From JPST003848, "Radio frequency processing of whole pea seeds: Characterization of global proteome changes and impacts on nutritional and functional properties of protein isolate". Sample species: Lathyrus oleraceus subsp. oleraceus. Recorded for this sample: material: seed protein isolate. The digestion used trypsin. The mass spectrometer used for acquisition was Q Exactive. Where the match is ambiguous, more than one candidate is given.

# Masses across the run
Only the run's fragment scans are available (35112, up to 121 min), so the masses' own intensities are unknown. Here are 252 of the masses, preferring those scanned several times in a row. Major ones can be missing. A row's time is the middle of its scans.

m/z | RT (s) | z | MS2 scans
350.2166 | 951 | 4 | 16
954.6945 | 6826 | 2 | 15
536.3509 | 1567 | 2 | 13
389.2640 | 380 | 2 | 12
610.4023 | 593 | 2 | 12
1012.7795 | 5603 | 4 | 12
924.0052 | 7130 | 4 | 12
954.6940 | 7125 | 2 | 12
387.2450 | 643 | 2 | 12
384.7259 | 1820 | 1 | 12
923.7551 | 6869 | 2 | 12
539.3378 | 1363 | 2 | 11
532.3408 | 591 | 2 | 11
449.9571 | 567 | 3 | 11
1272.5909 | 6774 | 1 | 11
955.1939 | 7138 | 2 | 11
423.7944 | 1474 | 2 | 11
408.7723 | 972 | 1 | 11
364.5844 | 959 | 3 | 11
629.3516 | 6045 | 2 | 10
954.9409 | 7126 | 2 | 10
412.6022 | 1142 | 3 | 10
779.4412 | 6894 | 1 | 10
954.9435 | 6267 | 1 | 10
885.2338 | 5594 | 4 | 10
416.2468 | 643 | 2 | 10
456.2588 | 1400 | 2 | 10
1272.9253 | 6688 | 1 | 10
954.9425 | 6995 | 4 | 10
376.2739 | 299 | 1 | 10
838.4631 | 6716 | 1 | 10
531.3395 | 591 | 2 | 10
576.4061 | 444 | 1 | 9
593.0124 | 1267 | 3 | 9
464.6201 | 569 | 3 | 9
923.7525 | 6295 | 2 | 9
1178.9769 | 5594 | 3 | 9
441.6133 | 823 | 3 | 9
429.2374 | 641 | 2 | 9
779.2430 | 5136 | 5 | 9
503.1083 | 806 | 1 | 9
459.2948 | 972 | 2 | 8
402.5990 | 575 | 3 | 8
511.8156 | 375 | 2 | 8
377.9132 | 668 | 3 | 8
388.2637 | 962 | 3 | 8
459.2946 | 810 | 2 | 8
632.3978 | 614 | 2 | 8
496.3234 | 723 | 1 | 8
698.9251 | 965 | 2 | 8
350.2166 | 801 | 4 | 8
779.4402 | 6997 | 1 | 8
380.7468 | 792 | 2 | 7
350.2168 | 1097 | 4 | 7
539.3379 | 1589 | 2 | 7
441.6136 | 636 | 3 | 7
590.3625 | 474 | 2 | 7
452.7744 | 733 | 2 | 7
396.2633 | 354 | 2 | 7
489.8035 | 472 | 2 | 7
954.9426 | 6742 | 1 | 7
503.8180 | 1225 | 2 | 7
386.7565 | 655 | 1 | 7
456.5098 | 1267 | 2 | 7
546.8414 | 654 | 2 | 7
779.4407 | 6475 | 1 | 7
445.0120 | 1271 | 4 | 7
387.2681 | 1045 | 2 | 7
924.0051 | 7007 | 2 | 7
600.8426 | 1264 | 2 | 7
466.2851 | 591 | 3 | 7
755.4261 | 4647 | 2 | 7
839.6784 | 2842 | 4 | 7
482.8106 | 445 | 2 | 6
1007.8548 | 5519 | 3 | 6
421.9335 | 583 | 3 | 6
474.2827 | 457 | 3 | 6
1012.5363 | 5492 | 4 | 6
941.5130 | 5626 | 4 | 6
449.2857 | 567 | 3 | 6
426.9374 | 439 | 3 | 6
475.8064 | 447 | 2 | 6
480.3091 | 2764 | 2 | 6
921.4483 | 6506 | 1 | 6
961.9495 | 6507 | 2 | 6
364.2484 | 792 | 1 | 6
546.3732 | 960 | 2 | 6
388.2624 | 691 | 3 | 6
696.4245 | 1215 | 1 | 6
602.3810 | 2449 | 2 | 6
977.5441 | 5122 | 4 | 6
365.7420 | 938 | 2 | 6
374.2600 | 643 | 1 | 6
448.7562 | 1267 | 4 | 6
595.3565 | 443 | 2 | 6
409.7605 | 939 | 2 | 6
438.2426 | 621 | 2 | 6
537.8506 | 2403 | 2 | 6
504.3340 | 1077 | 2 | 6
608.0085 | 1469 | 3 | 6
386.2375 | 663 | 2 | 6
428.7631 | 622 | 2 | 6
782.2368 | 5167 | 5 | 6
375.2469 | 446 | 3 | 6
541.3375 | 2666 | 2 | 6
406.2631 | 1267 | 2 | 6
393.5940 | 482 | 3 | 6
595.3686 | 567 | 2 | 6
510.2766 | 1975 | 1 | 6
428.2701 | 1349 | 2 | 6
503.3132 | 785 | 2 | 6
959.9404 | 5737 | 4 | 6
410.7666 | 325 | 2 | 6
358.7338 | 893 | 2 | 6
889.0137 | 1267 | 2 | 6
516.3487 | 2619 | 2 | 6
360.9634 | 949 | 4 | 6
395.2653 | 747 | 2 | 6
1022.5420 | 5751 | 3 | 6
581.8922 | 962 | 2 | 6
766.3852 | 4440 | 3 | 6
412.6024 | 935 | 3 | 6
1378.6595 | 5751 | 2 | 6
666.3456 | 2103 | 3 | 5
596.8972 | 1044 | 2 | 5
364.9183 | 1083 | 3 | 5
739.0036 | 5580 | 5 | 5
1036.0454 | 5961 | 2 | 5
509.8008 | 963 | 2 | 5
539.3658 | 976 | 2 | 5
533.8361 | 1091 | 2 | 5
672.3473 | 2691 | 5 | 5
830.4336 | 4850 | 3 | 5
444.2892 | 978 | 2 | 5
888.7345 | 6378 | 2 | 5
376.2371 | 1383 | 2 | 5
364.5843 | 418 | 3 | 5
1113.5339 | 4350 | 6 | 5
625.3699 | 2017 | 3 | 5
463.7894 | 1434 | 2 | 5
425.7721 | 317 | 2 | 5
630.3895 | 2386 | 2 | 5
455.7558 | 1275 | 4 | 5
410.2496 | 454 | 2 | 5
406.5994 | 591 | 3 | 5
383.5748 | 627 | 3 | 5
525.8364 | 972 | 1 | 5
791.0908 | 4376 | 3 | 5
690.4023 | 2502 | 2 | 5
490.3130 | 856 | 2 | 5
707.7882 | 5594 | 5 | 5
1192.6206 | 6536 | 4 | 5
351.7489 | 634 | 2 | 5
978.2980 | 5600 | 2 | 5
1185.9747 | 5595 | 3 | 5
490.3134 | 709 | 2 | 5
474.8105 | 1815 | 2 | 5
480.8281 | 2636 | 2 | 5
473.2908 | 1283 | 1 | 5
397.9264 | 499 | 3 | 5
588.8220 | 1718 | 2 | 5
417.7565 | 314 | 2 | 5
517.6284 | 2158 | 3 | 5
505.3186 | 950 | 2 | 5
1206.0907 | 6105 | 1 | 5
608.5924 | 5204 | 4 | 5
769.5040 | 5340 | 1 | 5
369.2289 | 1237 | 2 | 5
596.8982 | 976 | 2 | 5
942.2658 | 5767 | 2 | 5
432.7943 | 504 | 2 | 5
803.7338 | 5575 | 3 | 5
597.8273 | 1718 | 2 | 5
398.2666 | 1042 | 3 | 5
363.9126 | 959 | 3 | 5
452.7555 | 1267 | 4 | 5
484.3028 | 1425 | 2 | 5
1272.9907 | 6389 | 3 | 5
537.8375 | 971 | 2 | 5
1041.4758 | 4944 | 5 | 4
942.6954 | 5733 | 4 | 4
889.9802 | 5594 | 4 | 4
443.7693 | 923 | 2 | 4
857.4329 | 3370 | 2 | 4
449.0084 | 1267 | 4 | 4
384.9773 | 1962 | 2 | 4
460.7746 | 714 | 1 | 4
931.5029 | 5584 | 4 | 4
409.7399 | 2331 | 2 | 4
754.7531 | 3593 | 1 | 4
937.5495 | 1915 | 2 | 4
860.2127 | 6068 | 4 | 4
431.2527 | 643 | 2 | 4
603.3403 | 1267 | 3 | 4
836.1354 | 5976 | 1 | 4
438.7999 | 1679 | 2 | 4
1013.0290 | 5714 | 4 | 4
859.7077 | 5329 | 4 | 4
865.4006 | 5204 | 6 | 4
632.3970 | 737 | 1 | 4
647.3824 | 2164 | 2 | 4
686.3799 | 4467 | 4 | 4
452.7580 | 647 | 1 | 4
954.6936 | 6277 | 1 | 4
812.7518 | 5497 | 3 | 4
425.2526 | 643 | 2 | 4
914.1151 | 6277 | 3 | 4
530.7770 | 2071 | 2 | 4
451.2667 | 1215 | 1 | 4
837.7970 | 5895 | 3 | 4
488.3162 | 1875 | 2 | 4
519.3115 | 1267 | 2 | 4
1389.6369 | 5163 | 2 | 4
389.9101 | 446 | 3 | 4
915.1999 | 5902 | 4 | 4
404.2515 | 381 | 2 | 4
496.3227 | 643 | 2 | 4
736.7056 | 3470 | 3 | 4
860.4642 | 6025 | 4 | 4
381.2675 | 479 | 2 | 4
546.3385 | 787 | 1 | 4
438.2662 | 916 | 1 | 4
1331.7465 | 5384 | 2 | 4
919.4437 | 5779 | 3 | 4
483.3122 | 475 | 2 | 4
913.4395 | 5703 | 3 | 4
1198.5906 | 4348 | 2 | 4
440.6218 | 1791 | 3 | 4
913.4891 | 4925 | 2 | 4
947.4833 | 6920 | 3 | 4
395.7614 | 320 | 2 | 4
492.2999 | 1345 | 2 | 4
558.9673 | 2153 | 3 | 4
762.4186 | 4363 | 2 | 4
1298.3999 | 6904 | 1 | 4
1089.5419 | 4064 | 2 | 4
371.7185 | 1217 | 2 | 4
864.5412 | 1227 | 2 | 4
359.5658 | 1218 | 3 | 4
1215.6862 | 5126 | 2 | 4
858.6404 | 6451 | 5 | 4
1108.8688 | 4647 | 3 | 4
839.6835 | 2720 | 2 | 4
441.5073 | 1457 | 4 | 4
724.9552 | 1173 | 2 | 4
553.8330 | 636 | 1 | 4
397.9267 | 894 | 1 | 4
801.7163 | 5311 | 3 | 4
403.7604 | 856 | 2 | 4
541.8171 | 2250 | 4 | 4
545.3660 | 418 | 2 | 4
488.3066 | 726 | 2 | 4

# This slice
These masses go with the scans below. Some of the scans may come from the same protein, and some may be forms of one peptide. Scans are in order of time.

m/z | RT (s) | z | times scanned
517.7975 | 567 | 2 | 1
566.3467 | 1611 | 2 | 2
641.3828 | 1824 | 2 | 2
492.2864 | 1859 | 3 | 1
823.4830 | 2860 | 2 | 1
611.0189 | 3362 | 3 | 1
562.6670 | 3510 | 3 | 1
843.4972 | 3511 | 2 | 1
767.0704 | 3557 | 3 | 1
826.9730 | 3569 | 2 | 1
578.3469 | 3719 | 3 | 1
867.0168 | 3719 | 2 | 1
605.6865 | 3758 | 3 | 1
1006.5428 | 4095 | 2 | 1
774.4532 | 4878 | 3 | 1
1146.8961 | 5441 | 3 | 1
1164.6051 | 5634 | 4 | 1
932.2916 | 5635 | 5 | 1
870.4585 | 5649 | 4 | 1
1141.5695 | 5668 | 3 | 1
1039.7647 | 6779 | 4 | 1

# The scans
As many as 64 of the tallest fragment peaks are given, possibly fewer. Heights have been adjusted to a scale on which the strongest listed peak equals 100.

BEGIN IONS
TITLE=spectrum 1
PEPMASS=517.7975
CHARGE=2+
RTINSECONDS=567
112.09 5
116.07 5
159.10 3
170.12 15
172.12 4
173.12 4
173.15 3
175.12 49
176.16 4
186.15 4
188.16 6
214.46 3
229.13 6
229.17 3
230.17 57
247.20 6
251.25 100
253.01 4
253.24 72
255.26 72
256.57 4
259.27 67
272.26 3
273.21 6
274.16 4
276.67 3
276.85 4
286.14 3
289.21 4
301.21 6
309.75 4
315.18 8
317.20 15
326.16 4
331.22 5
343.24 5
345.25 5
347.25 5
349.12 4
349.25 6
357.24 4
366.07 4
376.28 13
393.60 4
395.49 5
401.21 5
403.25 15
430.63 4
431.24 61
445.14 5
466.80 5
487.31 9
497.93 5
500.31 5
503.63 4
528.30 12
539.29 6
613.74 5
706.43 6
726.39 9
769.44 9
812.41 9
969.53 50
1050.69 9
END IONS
Best candidate: unassigned

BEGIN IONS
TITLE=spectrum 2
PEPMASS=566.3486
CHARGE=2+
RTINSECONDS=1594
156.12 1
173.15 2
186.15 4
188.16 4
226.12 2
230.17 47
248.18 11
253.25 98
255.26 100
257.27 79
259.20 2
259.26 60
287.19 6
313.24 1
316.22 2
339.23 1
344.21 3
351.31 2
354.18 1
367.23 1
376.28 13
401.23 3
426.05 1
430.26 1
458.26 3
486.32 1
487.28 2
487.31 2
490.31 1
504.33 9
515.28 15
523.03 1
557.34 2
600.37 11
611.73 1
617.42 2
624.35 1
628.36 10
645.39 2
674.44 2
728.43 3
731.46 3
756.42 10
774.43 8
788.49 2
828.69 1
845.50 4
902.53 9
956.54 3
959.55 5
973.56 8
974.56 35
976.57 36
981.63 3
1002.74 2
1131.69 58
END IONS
Best candidate: [+229.1629]-GGGGGLQK[+229.1629] (0.90)
Peak annotations: {"230.17": "whole tag", "259.20": "a1", "287.19": "b1", "316.22": "a2", "344.21": "b2", "376.28": "y1", "401.23": "b3", "430.26": "a4", "458.26": "b4", "486.32": "y2-H2O", "487.28": "a5", "487.31": "y2-NH3", "504.33": "y2", "515.28": "b5", "557.34": "parent-H2O²⁺", "600.37": "a6", "617.42": "y3", "628.36": "b6", "674.44": "y4", "728.43": "a7", "731.46": "y5", "756.42": "b7", "788.49": "y6", "845.50": "y7", "1131.69": "parent"}

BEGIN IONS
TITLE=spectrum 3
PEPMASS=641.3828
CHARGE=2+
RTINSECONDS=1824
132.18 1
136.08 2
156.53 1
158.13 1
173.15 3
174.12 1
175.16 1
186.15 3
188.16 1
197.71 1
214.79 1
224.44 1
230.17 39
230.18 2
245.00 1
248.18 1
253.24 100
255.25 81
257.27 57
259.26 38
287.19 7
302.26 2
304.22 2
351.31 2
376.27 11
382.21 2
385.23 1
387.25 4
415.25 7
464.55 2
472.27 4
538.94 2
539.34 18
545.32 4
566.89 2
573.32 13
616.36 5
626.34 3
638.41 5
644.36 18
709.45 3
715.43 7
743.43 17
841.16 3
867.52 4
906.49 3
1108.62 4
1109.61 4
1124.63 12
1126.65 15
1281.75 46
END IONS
Best candidate: [+229.1629]-GQGTAVYK[+229.1629] (0.99)
Peak annotations: {"136.08": "immonium Y", "230.17": "whole tag", "287.19": "b1", "376.27": "y1", "387.25": "a2", "415.25": "b2", "472.27": "b3", "539.34": "y2", "545.32": "a4", "573.32": "b4", "616.36": "a5", "626.34": "b5-H2O", "638.41": "y3", "644.36": "b5", "709.45": "y4", "715.43": "a6", "743.43": "b6", "867.52": "y6", "906.49": "b7", "1281.75": "parent"}

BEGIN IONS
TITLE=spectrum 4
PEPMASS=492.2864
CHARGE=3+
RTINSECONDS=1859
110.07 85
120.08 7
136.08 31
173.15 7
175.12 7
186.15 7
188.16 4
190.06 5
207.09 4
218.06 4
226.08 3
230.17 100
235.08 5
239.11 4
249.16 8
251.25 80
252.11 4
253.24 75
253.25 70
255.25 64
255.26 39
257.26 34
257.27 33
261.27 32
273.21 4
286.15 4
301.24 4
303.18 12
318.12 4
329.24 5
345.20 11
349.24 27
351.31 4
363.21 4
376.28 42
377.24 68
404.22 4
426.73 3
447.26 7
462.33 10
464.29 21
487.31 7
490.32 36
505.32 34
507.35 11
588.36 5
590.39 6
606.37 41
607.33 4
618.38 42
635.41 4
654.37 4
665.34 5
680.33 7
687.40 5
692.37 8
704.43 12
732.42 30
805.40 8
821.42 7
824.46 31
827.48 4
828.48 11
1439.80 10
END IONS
Best candidate: [+229.1629]-FIQNHTEK[+229.1629] (0.99)
Peak annotations: {"110.07": "immonium H", "120.08": "immonium F", "230.17": "whole tag", "349.24": "a1", "363.21": "y4-H2O²⁺", "376.28": "y1", "377.24": "b1", "426.73": "b5-NH3²⁺", "462.33": "a2", "487.31": "y2-H2O", "490.32": "b2", "505.32": "y2", "588.36": "y3-H2O", "590.39": "a3", "606.37": "y3", "618.38": "b3", "704.43": "a4", "732.42": "b4"}

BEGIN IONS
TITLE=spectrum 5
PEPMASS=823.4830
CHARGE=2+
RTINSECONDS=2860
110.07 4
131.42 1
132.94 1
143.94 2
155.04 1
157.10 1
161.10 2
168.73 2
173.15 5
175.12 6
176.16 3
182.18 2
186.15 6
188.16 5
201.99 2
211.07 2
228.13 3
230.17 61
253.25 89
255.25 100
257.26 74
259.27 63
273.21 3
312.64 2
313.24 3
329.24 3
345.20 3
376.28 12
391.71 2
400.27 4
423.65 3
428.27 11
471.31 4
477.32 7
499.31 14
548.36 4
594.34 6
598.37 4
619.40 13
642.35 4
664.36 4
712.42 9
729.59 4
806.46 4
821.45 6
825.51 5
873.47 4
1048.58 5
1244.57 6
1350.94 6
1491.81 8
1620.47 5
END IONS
Best candidate: [+229.1629]-PTAVNLSDAATK[+229.1629] (0.99)
Peak annotations: {"230.17": "whole tag", "376.28": "y1", "400.27": "a2", "428.27": "b2", "471.31": "a3", "477.32": "y2", "499.31": "b3", "548.36": "y3", "598.37": "b4", "619.40": "y4", "712.42": "b5", "821.45": "y6", "825.51": "b6", "1048.58": "y8"}

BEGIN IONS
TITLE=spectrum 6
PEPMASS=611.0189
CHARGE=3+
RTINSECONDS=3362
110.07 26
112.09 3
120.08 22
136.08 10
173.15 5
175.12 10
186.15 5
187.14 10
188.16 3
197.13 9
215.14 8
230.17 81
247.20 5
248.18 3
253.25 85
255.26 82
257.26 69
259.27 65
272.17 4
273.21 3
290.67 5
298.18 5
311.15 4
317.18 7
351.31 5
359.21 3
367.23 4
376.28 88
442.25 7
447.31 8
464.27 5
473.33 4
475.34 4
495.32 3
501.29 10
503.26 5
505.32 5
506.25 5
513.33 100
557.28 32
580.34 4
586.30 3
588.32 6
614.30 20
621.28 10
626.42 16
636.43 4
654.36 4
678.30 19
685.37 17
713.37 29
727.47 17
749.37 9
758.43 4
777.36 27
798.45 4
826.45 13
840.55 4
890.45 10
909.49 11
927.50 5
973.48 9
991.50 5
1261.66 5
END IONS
Best candidate: [+229.1629]-M[+15.9949]EN[+0.9840]GVLTLTLHK[+229.1629] (0.99)
Peak annotations: {"110.07": "immonium H", "230.17": "whole tag", "376.28": "y1", "442.25": "b2-CH4SO", "495.32": "y2-H2O", "506.25": "b2", "513.33": "y2", "557.28": "b3-CH4SO", "614.30": "b4-CH4SO", "621.28": "b3", "626.42": "y3", "678.30": "b4", "713.37": "b5-CH4SO", "727.47": "y4", "749.37": "a5", "777.36": "b5", "826.45": "b6-CH4SO", "840.55": "y5", "890.45": "b6", "927.50": "b7-CH4SO", "973.48": "b7-H2O", "991.50": "b7"}

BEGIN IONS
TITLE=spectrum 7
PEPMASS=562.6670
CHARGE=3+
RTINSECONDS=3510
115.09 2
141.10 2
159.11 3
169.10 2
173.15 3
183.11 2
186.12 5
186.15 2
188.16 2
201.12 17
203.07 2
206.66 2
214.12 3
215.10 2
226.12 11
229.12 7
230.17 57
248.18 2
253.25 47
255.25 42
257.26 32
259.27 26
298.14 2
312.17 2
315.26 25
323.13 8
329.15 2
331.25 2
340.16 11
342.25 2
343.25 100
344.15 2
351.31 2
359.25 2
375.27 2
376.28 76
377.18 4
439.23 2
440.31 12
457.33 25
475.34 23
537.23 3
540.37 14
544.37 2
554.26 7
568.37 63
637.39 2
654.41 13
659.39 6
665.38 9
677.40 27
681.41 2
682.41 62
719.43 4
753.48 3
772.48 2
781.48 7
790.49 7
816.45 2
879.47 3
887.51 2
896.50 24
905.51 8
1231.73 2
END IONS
Best candidate: [+229.1629]-LPQNVDLDSVK[+229.1629] (0.99)
Peak annotations: {"186.12": "internal NV-CO", "201.12": "internal DL-CO", "203.07": "internal DS", "214.12": "internal NV", "215.10": "internal VD", "226.12": "internal PQ", "229.12": "internal DL", "230.17": "whole tag", "315.26": "a1", "329.15": "internal NVD", "340.16": "internal PQN", "343.25": "b1", "344.15": "internal DLD", "359.25": "y1-NH3", "376.28": "y1", "439.23": "internal PQNV", "440.31": "b2", "457.33": "y2-H2O", "475.34": "y2", "540.37": "a3", "544.37": "y3-H2O", "554.26": "internal PQNVD", "568.37": "b3", "654.41": "a4", "659.39": "y4-H2O", "665.38": "b4-NH3", "677.40": "y4", "682.41": "b4", "753.48": "a5", "772.48": "y5-H2O", "781.48": "b5", "790.49": "y5", "879.47": "b6-NH3", "887.51": "y6-H2O", "896.50": "b6", "905.51": "y6"}

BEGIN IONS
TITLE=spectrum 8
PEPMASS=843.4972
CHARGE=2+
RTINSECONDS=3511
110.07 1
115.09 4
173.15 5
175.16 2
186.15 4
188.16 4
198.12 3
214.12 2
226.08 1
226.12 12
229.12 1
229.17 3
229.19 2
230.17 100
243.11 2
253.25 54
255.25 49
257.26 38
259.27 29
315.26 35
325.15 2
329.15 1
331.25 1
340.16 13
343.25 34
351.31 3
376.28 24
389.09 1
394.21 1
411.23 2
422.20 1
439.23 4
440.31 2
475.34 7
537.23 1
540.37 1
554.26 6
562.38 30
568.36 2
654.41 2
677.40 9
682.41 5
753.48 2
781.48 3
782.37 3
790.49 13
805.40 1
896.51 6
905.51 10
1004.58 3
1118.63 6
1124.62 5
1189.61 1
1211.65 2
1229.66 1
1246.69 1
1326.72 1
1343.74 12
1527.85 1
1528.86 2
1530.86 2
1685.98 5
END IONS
Same neutral mass as scan 7, at another charge and at about the same time. Recurring here: scan 7's b4, b5, b6, y1, y2, y4, y5 and y6.
Best candidate: [+229.1629]-LPQNVDLDSVK[+229.1629] (0.99)
Peak annotations: {"230.17": "whole tag", "315.26": "a1", "329.15": "internal NVD", "340.16": "internal PQN", "343.25": "b1", "376.28": "y1", "439.23": "internal PQNV", "440.31": "b2", "475.34": "y2", "540.37": "a3", "554.26": "internal PQNVD", "562.38": "y3", "568.36": "b3", "654.41": "a4", "677.40": "y4", "682.41": "b4", "753.48": "a5", "781.48": "b5", "790.49": "y5", "896.51": "b6", "905.51": "y6", "1004.58": "y7", "1118.63": "y8", "1124.62": "b8", "1211.65": "b9", "1229.66": "y9-NH3", "1246.69": "y9", "1326.72": "y10-NH3", "1343.74": "y10", "1685.98": "parent"}

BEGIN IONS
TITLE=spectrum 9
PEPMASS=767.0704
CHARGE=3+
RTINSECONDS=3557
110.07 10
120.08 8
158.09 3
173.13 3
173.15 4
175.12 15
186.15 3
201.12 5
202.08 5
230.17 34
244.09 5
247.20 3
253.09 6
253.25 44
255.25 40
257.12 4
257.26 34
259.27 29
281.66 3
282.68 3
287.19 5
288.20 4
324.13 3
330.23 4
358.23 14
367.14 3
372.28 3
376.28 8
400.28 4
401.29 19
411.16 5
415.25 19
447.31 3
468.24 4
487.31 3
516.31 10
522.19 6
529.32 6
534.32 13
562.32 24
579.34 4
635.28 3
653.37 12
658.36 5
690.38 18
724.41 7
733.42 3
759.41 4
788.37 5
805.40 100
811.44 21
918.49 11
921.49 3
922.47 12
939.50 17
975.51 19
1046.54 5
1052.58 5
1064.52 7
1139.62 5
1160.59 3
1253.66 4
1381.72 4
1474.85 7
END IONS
Best candidate: [+229.1629]-QGFQDIGANSLQSAHDLLR (0.99)
Peak annotations: {"110.07": "immonium H", "120.08": "immonium F", "158.09": "y1-NH3", "173.13": "internal SL-CO", "175.12": "y1", "201.12": "internal SL", "202.08": "internal NS", "230.17": "whole tag", "244.09": "internal QD", "253.09": "internal HD", "288.20": "y2", "324.13": "internal AHD", "330.23": "a1", "358.23": "b1", "401.29": "y3", "411.16": "internal SAHD", "415.25": "b2", "516.31": "y4", "534.32": "a3", "562.32": "b3", "653.37": "y5", "690.38": "b4", "724.41": "y6", "788.37": "b5-NH3", "805.40": "b5", "811.44": "y7", "918.49": "b6", "921.49": "y8-H2O", "922.47": "y8-NH3", "939.50": "y8", "975.51": "b7", "1046.54": "b8", "1052.58": "y9", "1139.62": "y10", "1160.59": "b9", "1253.66": "y11", "1381.72": "y13"}

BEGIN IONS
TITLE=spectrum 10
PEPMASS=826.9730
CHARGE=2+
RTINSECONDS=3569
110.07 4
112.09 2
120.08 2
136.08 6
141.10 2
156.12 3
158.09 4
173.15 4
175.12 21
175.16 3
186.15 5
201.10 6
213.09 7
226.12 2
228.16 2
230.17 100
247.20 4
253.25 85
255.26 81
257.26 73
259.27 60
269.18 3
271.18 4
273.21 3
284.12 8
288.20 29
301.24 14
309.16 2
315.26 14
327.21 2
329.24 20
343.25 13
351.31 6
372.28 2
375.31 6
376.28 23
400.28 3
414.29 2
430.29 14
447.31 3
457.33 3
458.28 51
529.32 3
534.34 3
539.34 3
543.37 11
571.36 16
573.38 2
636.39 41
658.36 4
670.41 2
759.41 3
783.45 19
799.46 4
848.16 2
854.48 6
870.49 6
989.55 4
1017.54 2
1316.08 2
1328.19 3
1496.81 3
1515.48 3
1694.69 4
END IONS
Best candidate: [+229.1629]-VELPDAYPYK[+229.1629] (0.99)
Peak annotations: {"136.08": "immonium Y", "230.17": "whole tag", "284.12": "internal PDA", "301.24": "a1", "329.24": "b1", "376.28": "y1", "430.29": "a2", "458.28": "b2", "539.34": "y2", "543.37": "a3", "571.36": "b3", "636.39": "y3", "783.45": "b5", "799.46": "y4", "854.48": "b6", "870.49": "y5", "989.55": "a7", "1017.54": "b7"}

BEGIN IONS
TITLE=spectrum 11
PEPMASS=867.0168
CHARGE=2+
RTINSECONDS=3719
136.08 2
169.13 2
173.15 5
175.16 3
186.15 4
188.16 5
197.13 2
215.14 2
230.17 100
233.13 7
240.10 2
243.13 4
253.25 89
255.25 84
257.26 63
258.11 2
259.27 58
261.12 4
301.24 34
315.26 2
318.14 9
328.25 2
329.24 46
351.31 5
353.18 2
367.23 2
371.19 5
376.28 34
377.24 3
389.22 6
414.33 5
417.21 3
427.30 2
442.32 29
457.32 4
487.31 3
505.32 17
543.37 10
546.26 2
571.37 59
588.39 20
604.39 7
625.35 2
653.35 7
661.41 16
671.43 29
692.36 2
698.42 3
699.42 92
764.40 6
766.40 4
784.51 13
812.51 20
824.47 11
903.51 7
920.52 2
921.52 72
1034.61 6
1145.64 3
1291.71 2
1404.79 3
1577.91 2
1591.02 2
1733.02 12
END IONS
Best candidate: [+229.1629]-VLEQIPYGVEK[+229.1629] (0.99)
Peak annotations: {"136.08": "immonium Y", "215.14": "internal LE-CO", "230.17": "whole tag", "233.13": "internal PY-CO", "240.10": "internal EQ-H2O", "243.13": "internal LE", "258.11": "internal EQ", "261.12": "internal PY", "301.24": "a1", "318.14": "internal PYG", "329.24": "b1", "353.18": "internal LEQ-H2O", "371.19": "internal LEQ", "376.28": "y1", "414.33": "a2", "417.21": "internal PYGV", "442.32": "b2", "487.31": "y2-H2O", "505.32": "y2", "543.37": "a3", "546.26": "internal PYGVE", "571.37": "b3", "604.39": "y3", "661.41": "y4", "671.43": "a4", "699.42": "b4", "784.51": "a5", "812.51": "b5", "824.47": "y5", "903.51": "y6-H2O", "921.52": "y6", "1034.61": "y7", "1145.64": "y8-NH3", "1291.71": "y9", "1404.79": "y10", "1733.02": "parent"}

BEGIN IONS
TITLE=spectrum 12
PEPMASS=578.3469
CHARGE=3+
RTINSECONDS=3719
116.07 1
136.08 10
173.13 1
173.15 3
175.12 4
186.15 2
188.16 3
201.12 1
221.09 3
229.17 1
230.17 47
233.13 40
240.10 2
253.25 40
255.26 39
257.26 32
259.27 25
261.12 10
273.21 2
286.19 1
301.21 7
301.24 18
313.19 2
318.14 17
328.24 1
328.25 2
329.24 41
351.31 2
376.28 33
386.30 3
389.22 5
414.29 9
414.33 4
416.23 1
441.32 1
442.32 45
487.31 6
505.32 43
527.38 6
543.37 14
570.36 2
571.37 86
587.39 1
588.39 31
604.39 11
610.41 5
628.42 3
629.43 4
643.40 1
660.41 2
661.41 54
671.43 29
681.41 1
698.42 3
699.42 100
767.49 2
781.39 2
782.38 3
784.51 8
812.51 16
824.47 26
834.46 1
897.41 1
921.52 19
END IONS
The same neutral mass as scan 11, in a different charge state and at about the same time. Shared peaks include that scan's b4, b5, y1, y2, y3, y4, y5 and y6.
Best candidate: [+229.1629]-VLEQIPYGVEK[+229.1629] (0.99)
Peak annotations: {"136.08": "immonium Y", "221.09": "internal YG", "230.17": "whole tag", "233.13": "internal PY-CO", "261.12": "internal PY", "301.24": "a1", "318.14": "internal PYG", "329.24": "b1", "376.28": "y1", "414.33": "a2", "442.32": "b2", "487.31": "y2-H2O", "505.32": "y2", "543.37": "a3", "571.37": "b3", "604.39": "y3", "643.40": "y4-H2O", "661.41": "y4", "671.43": "a4", "681.41": "b4-H2O", "699.42": "b4", "784.51": "a5", "812.51": "b5", "824.47": "y5", "921.52": "y6"}

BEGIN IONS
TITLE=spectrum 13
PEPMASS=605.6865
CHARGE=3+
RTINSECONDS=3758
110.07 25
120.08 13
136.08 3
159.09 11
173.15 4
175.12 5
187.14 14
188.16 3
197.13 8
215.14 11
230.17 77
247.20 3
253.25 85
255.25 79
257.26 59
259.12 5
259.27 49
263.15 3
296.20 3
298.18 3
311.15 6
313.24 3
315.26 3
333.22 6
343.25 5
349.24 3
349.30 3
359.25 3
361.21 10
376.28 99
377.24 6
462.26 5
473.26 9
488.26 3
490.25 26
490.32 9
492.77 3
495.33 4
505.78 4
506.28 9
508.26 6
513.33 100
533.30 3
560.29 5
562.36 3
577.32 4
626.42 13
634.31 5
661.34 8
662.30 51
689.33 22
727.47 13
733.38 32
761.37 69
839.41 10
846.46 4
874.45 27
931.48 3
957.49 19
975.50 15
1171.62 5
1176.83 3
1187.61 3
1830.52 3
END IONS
Compared with scan 6, the neutral mass is about 16.00 Da lighter. Recurring here: that scan's y1, y2, y3 and y4. Moved by the same mass: scan 6's b2 to 490.25, b4 to 662.30, b5 to 761.37, b6 to 874.45, b7 to 975.50.
Best candidate: [+229.1629]-MEN[+0.9840]GVLTLTLHK[+229.1629] (0.95)
Peak annotations: {"110.07": "immonium H", "187.14": "internal LT-CO", "197.13": "internal LT-H2O", "215.14": "internal LT", "230.17": "whole tag", "333.22": "a1", "359.25": "y1-NH3", "361.21": "b1", "376.28": "y1", "462.26": "a2", "490.25": "b2", "495.33": "y2-H2O", "513.33": "y2", "626.42": "y3", "634.31": "a4", "662.30": "b4", "727.47": "y4", "733.38": "a5", "761.37": "b5", "846.46": "a6", "874.45": "b6", "957.49": "b7-H2O", "975.50": "b7", "1171.62": "b9-H2O"}

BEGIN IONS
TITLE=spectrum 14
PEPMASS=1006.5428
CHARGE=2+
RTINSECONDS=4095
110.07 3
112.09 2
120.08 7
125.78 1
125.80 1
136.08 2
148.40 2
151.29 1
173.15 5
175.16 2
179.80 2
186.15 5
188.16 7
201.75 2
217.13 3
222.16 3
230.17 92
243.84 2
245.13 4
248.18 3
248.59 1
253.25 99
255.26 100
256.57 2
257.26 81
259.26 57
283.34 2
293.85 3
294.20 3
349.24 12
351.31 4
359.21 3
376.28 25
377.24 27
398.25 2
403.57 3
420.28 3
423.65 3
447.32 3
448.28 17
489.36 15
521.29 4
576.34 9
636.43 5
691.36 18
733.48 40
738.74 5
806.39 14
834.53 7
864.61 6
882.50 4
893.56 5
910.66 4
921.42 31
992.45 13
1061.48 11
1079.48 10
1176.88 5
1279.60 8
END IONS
Best candidate: [+229.1629]-FAQDDDASVTPFLK[+229.1629] (0.99)
Peak annotations: {"120.08": "immonium F", "230.17": "whole tag", "349.24": "a1", "376.28": "y1", "377.24": "b1", "420.28": "a2", "448.28": "b2", "489.36": "y2", "576.34": "b3", "636.43": "y3", "691.36": "b4", "733.48": "y4", "806.39": "b5", "834.53": "y5", "921.42": "b6", "992.45": "b7", "1061.48": "b8-H2O", "1079.48": "b8", "1279.60": "b10"}

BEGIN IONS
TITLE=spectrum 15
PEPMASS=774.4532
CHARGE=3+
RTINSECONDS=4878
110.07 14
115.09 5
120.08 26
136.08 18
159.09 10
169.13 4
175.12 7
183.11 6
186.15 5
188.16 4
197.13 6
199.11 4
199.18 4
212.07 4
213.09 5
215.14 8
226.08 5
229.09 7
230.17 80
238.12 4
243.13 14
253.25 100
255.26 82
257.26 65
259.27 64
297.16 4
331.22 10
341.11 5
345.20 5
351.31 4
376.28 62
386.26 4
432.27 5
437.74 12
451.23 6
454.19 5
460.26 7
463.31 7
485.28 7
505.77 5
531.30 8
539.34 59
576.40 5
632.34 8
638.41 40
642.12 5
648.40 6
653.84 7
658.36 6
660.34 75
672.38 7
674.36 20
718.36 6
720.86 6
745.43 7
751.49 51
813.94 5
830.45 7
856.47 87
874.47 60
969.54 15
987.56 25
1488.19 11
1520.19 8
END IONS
Best candidate: [+229.1629]-TEAEITLLENNIIVYK[+229.1629] (0.99)
Peak annotations: {"136.08": "immonium Y", "197.13": "internal IT-H2O", "215.14": "internal IT", "229.09": "internal NN", "230.17": "whole tag", "243.13": "internal EI", "331.22": "b1", "376.28": "y1", "432.27": "a2", "460.26": "b2", "531.30": "b3", "539.34": "y2", "632.34": "a4", "638.41": "y3", "660.34": "b4", "751.49": "y4", "856.47": "b6-H2O", "874.47": "b6", "969.54": "b7-H2O", "987.56": "b7"}

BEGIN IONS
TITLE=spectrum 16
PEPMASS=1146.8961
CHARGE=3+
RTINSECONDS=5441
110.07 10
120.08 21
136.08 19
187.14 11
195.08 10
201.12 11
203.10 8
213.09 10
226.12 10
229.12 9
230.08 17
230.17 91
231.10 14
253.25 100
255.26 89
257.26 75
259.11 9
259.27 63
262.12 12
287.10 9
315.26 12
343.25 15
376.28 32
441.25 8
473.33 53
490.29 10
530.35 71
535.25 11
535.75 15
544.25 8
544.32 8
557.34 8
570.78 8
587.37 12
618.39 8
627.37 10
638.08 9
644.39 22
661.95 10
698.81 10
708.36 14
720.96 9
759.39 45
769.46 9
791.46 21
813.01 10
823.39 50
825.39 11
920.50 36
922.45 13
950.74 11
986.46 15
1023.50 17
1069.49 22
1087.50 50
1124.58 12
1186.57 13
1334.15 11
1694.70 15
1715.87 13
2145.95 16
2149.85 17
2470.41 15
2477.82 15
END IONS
Best candidate: [+229.1629]-LM[+15.9949]MSDYTVETINDGLTEFNVEFNGPK[+229.1629] (0.95)
Peak annotations: {"120.08": "immonium F", "136.08": "immonium Y", "230.17": "whole tag", "287.10": "internal NDG", "315.26": "a1", "343.25": "b1", "376.28": "y1", "473.33": "y2", "490.29": "b2", "530.35": "y3", "557.34": "b3-CH4SO", "627.37": "y4-NH3", "644.39": "y4", "708.36": "b4", "759.39": "b5-CH4SO", "791.46": "y5", "823.39": "b5", "920.50": "y6", "922.45": "b6-CH4SO", "986.46": "b6", "1023.50": "b7-CH4SO", "1069.49": "b7-H2O", "1087.50": "b7", "1186.57": "b8"}

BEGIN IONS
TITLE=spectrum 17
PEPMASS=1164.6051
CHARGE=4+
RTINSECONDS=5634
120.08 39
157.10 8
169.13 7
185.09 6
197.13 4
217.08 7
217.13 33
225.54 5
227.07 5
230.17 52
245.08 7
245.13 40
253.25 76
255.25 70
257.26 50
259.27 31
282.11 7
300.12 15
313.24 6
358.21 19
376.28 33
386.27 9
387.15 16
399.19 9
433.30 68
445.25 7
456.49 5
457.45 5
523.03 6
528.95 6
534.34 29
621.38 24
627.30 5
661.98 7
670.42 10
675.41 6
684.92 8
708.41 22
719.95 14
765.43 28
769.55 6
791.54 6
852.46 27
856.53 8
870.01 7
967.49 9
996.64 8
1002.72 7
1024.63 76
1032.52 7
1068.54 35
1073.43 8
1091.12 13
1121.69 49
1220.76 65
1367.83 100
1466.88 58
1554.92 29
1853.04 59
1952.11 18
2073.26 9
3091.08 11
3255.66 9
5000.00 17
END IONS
Best candidate: [+229.1629]-RVPILSEPVFVSPSDVVESDEDFSASPFLLVTDSGSSTGK[+229.1629] (0.90)
Peak annotations: {"120.08": "immonium F", "157.10": "internal SP-CO", "169.13": "internal VP-CO", "185.09": "internal SP", "197.13": "internal VP", "217.08": "internal SE", "217.13": "internal PF-CO", "227.07": "internal DE-H2O", "230.17": "whole tag", "245.08": "internal DE", "245.13": "internal PF", "282.11": "internal PSD-H2O", "300.12": "internal PSD", "358.21": "internal PFL", "376.28": "y1", "386.27": "b1", "387.15": "internal SPSD", "399.19": "internal PSDV", "433.30": "y2", "445.25": "internal SPFL", "534.34": "y3", "621.38": "y4", "627.30": "internal PSDVVE", "675.41": "b10-H2O²⁺", "708.41": "y5", "765.43": "y6", "852.46": "y7", "967.49": "y8", "996.64": "a7", "1024.63": "b7", "1068.54": "y9", "1121.69": "b8", "1220.76": "b9", "1367.83": "b10", "1466.88": "b11", "1853.04": "b15", "1952.11": "b16"}

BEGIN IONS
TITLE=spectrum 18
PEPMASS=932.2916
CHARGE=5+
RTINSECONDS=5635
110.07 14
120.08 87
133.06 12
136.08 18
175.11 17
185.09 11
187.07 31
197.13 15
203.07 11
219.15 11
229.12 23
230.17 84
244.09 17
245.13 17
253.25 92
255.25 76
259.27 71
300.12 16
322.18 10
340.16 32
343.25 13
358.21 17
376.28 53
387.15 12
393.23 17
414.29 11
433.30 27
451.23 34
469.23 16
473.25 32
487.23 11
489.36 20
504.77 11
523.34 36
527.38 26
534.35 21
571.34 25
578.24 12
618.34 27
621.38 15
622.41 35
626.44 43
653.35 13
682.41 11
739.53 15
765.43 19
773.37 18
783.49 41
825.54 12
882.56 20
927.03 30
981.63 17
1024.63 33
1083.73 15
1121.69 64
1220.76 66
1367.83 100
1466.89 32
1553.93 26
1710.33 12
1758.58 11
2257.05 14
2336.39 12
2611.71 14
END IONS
Best candidate: [+229.1629]-RVPILSEPVFVSPSDVVESDEDFSASPFLLVTDSGSSTGK[+229.1629] via the M+2 peak (0.90)
Peak annotations: {"120.08": "immonium F", "230.17": "whole tag", "300.12": "internal PSD", "358.21": "internal PFL", "376.28": "y1", "387.15": "internal SPSD", "433.30": "y2", "534.35": "y3", "621.38": "y4", "765.43": "y6", "927.03": "b15²⁺", "1024.63": "b7", "1121.69": "b8", "1220.76": "b9", "1367.83": "b10", "1466.89": "b11", "1553.93": "b12"}

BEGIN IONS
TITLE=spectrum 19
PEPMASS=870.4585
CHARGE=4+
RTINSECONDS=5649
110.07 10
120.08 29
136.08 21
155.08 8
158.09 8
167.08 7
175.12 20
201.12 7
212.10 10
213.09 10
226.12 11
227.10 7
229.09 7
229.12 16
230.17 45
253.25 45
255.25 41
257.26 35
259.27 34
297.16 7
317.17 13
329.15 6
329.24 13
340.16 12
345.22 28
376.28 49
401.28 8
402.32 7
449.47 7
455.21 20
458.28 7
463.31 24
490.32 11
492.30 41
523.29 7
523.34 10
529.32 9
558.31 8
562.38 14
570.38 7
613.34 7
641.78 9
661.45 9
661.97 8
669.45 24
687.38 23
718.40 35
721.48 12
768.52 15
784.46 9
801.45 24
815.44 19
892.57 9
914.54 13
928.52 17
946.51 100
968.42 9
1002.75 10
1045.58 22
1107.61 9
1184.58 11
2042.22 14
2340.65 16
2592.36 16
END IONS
Best candidate: [+229.1629]-VYPELDVIGGNVVTM[+15.9949]YQAENLIQAGVDGLR (0.90)
Peak annotations: {"136.08": "immonium Y", "158.09": "y1-NH3", "175.12": "y1", "229.09": "internal GGN", "230.17": "whole tag", "329.15": "internal QAE", "329.24": "b1", "345.22": "y3", "455.21": "internal PELD", "492.30": "b2", "687.38": "y7", "718.40": "b4", "815.44": "y8", "928.52": "y9", "946.51": "b6", "1045.58": "b7"}

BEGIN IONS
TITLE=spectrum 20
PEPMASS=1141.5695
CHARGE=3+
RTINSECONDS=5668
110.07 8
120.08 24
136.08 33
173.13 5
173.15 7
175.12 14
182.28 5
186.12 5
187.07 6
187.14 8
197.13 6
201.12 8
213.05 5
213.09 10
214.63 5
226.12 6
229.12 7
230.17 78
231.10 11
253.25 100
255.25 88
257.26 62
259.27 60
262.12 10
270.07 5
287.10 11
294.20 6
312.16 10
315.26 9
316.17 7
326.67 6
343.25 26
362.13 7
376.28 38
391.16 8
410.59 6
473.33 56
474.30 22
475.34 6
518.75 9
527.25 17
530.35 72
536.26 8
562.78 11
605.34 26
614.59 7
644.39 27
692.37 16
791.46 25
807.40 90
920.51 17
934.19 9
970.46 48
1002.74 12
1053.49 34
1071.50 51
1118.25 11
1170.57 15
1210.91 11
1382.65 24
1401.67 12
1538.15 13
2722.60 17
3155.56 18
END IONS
Relative to scan 16, the neutral mass is about 15.98 Da lighter. Recurring here: scan 16's b1, y1, y2, y3, y4, y5 and y6. Moved by the same mass: scan 16's b4 to 692.37, b5 to 807.40, b6 to 970.46, b7 to 1071.50, b8 to 1170.57.
Best candidate: [+229.1629]-LMMSDYTVETINDGLTEFNVEFNGPK[+229.1629] (0.99)
Peak annotations: {"120.08": "immonium F", "136.08": "immonium Y", "173.13": "internal TV-CO", "201.12": "internal TV", "213.09": "internal ET-H2O", "229.12": "internal VE", "230.17": "whole tag", "231.10": "internal ET", "262.12": "internal FN", "287.10": "internal NDG", "315.26": "a1", "343.25": "b1", "376.28": "y1", "391.16": "internal EFN", "473.33": "y2", "474.30": "b2", "530.35": "y3", "605.34": "b3", "644.39": "y4", "692.37": "b4", "791.46": "y5", "807.40": "b5", "920.51": "y6", "970.46": "b6", "1053.49": "b7-H2O", "1071.50": "b7", "1170.57": "b8", "1382.65": "b10-H2O"}

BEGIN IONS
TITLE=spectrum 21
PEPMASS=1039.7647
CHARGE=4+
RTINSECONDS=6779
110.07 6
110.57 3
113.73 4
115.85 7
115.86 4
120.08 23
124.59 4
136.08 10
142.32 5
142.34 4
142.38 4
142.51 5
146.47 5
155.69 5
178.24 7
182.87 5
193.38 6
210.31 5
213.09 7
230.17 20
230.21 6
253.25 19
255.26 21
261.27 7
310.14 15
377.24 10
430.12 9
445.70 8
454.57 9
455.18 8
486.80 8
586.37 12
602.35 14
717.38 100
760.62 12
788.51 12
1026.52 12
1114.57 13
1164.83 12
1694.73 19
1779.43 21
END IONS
Best candidate: [+229.1629]-FGPADPPDFLNYEGC[+45.9877]EFLLISASDDIEHELGLK[+229.1629] (0.60)
Peak annotations: {"110.07": "immonium H", "120.08": "immonium F", "136.08": "immonium Y", "230.17": "whole tag", "310.14": "internal DPP", "377.24": "b1", "602.35": "b4", "717.38": "b5", "788.51": "y5", "1026.52": "b8"}

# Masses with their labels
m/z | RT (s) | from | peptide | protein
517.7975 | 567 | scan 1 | unlabelled | -
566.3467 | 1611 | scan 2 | [+229.1629]-GGGGGLQK[+229.1629] | Uncharacterized protein (A0A9D4X7D9)
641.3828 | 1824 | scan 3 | [+229.1629]-GQGTAVYK[+229.1629] | Inosine-5'-monophosphate dehydrogenase (A0A9D4XX99)
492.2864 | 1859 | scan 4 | [+229.1629]-FIQNHTEK[+229.1629] | Methylthioribose-1-phosphate isomerase (A0A9D5BKZ2)
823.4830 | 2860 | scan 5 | [+229.1629]-PTAVNLSDAATK[+229.1629] | Methylthioribose-1-phosphate isomerase (A0A9D5BKZ2)
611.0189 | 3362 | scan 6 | [+229.1629]-M[+15.9949]EN[+0.9840]GVLTLTLHK[+229.1629] | HSP22.7
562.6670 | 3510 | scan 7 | [+229.1629]-LPQNVDLDSVK[+229.1629] | HSP22.7
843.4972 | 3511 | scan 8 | [+229.1629]-LPQNVDLDSVK[+229.1629] | HSP22.7
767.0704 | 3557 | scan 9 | [+229.1629]-QGFQDIGANSLQSAHDLLR | Inosine-5'-monophosphate dehydrogenase (A0A9D4XX99)
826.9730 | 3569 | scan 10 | [+229.1629]-VELPDAYPYK[+229.1629] | E2 ubiquitin-conjugating enzyme (A0A9D5ASJ4)
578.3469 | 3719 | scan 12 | [+229.1629]-VLEQIPYGVEK[+229.1629] | HSP22.7
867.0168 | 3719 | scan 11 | [+229.1629]-VLEQIPYGVEK[+229.1629] | HSP22.7
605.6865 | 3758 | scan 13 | [+229.1629]-MEN[+0.9840]GVLTLTLHK[+229.1629] | HSP22.7
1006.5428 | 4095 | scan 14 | [+229.1629]-FAQDDDASVTPFLK[+229.1629] | Uncharacterized protein (A0A9D4X7D9)
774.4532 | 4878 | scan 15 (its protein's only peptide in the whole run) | [+229.1629]-TEAEITLLENNIIVYK[+229.1629] | Coatomer subunit zeta (A0A9D4XP95) (rests on one peptide)
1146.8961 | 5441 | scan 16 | [+229.1629]-LM[+15.9949]MSDYTVETINDGLTEFNVEFNGPK[+229.1629] | E2 ubiquitin-conjugating enzyme (A0A9D5ASJ4)
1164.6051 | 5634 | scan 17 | [+229.1629]-RVPILSEPVFVSPSDVVESDEDFSASPFLLVTDSGSSTGK[+229.1629] | Inosine-5'-monophosphate dehydrogenase (A0A9D4XX99)
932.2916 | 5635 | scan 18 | [+229.1629]-RVPILSEPVFVSPSDVVESDEDFSASPFLLVTDSGSSTGK[+229.1629] via the M+2 peak | Inosine-5'-monophosphate dehydrogenase (A0A9D4XX99)
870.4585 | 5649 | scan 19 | [+229.1629]-VYPELDVIGGNVVTM[+15.9949]YQAENLIQAGVDGLR | Inosine-5'-monophosphate dehydrogenase (A0A9D4XX99)
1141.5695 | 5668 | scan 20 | [+229.1629]-LMMSDYTVETINDGLTEFNVEFNGPK[+229.1629] | E2 ubiquitin-conjugating enzyme (A0A9D5ASJ4)
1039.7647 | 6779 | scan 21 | [+229.1629]-FGPADPPDFLNYEGC[+45.9877]EFLLISASDDIEHELGLK[+229.1629] (uncertain) | Uncharacterized protein (A0A9D4X7D9), if the peptide is right

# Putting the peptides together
- Scans 2 and 14: 2 peptides of Uncharacterized protein (KIW84_058437, A0A9D4X7D9). These scans cover residues 192-199 and 265-278 of its 282 residues. Scan 21 may belong here too.
- Scans 3, 9, 17, 18 and 19: 4 peptides of Inosine-5'-monophosphate dehydrogenase (KIW84_032991, A0A9D4XX99). These scans cover residues 105-144, 283-312, 332-339 and 454-472 of its 502 residues.
- Scans 4 and 5: 2 peptides of Methylthioribose-1-phosphate isomerase (KIW84_013725, A0A9D5BKZ2). These scans cover residues 100-111 and 158-165 of its 615 residues.
- Scans 6, 7, 8, 11, 12 and 13: 3 peptides of 22.7 kDa class IV heat shock protein (HSP22.7, P19244). These scans cover residues 55-65, 143-153 and 156-167 of its 197 residues.
- Scans 10, 16 and 20: 2 peptides of E2 ubiquitin-conjugating enzyme (KIW84_041803, A0A9D5ASJ4). These scans cover residues 15-40 and 53-62 of its 186 residues.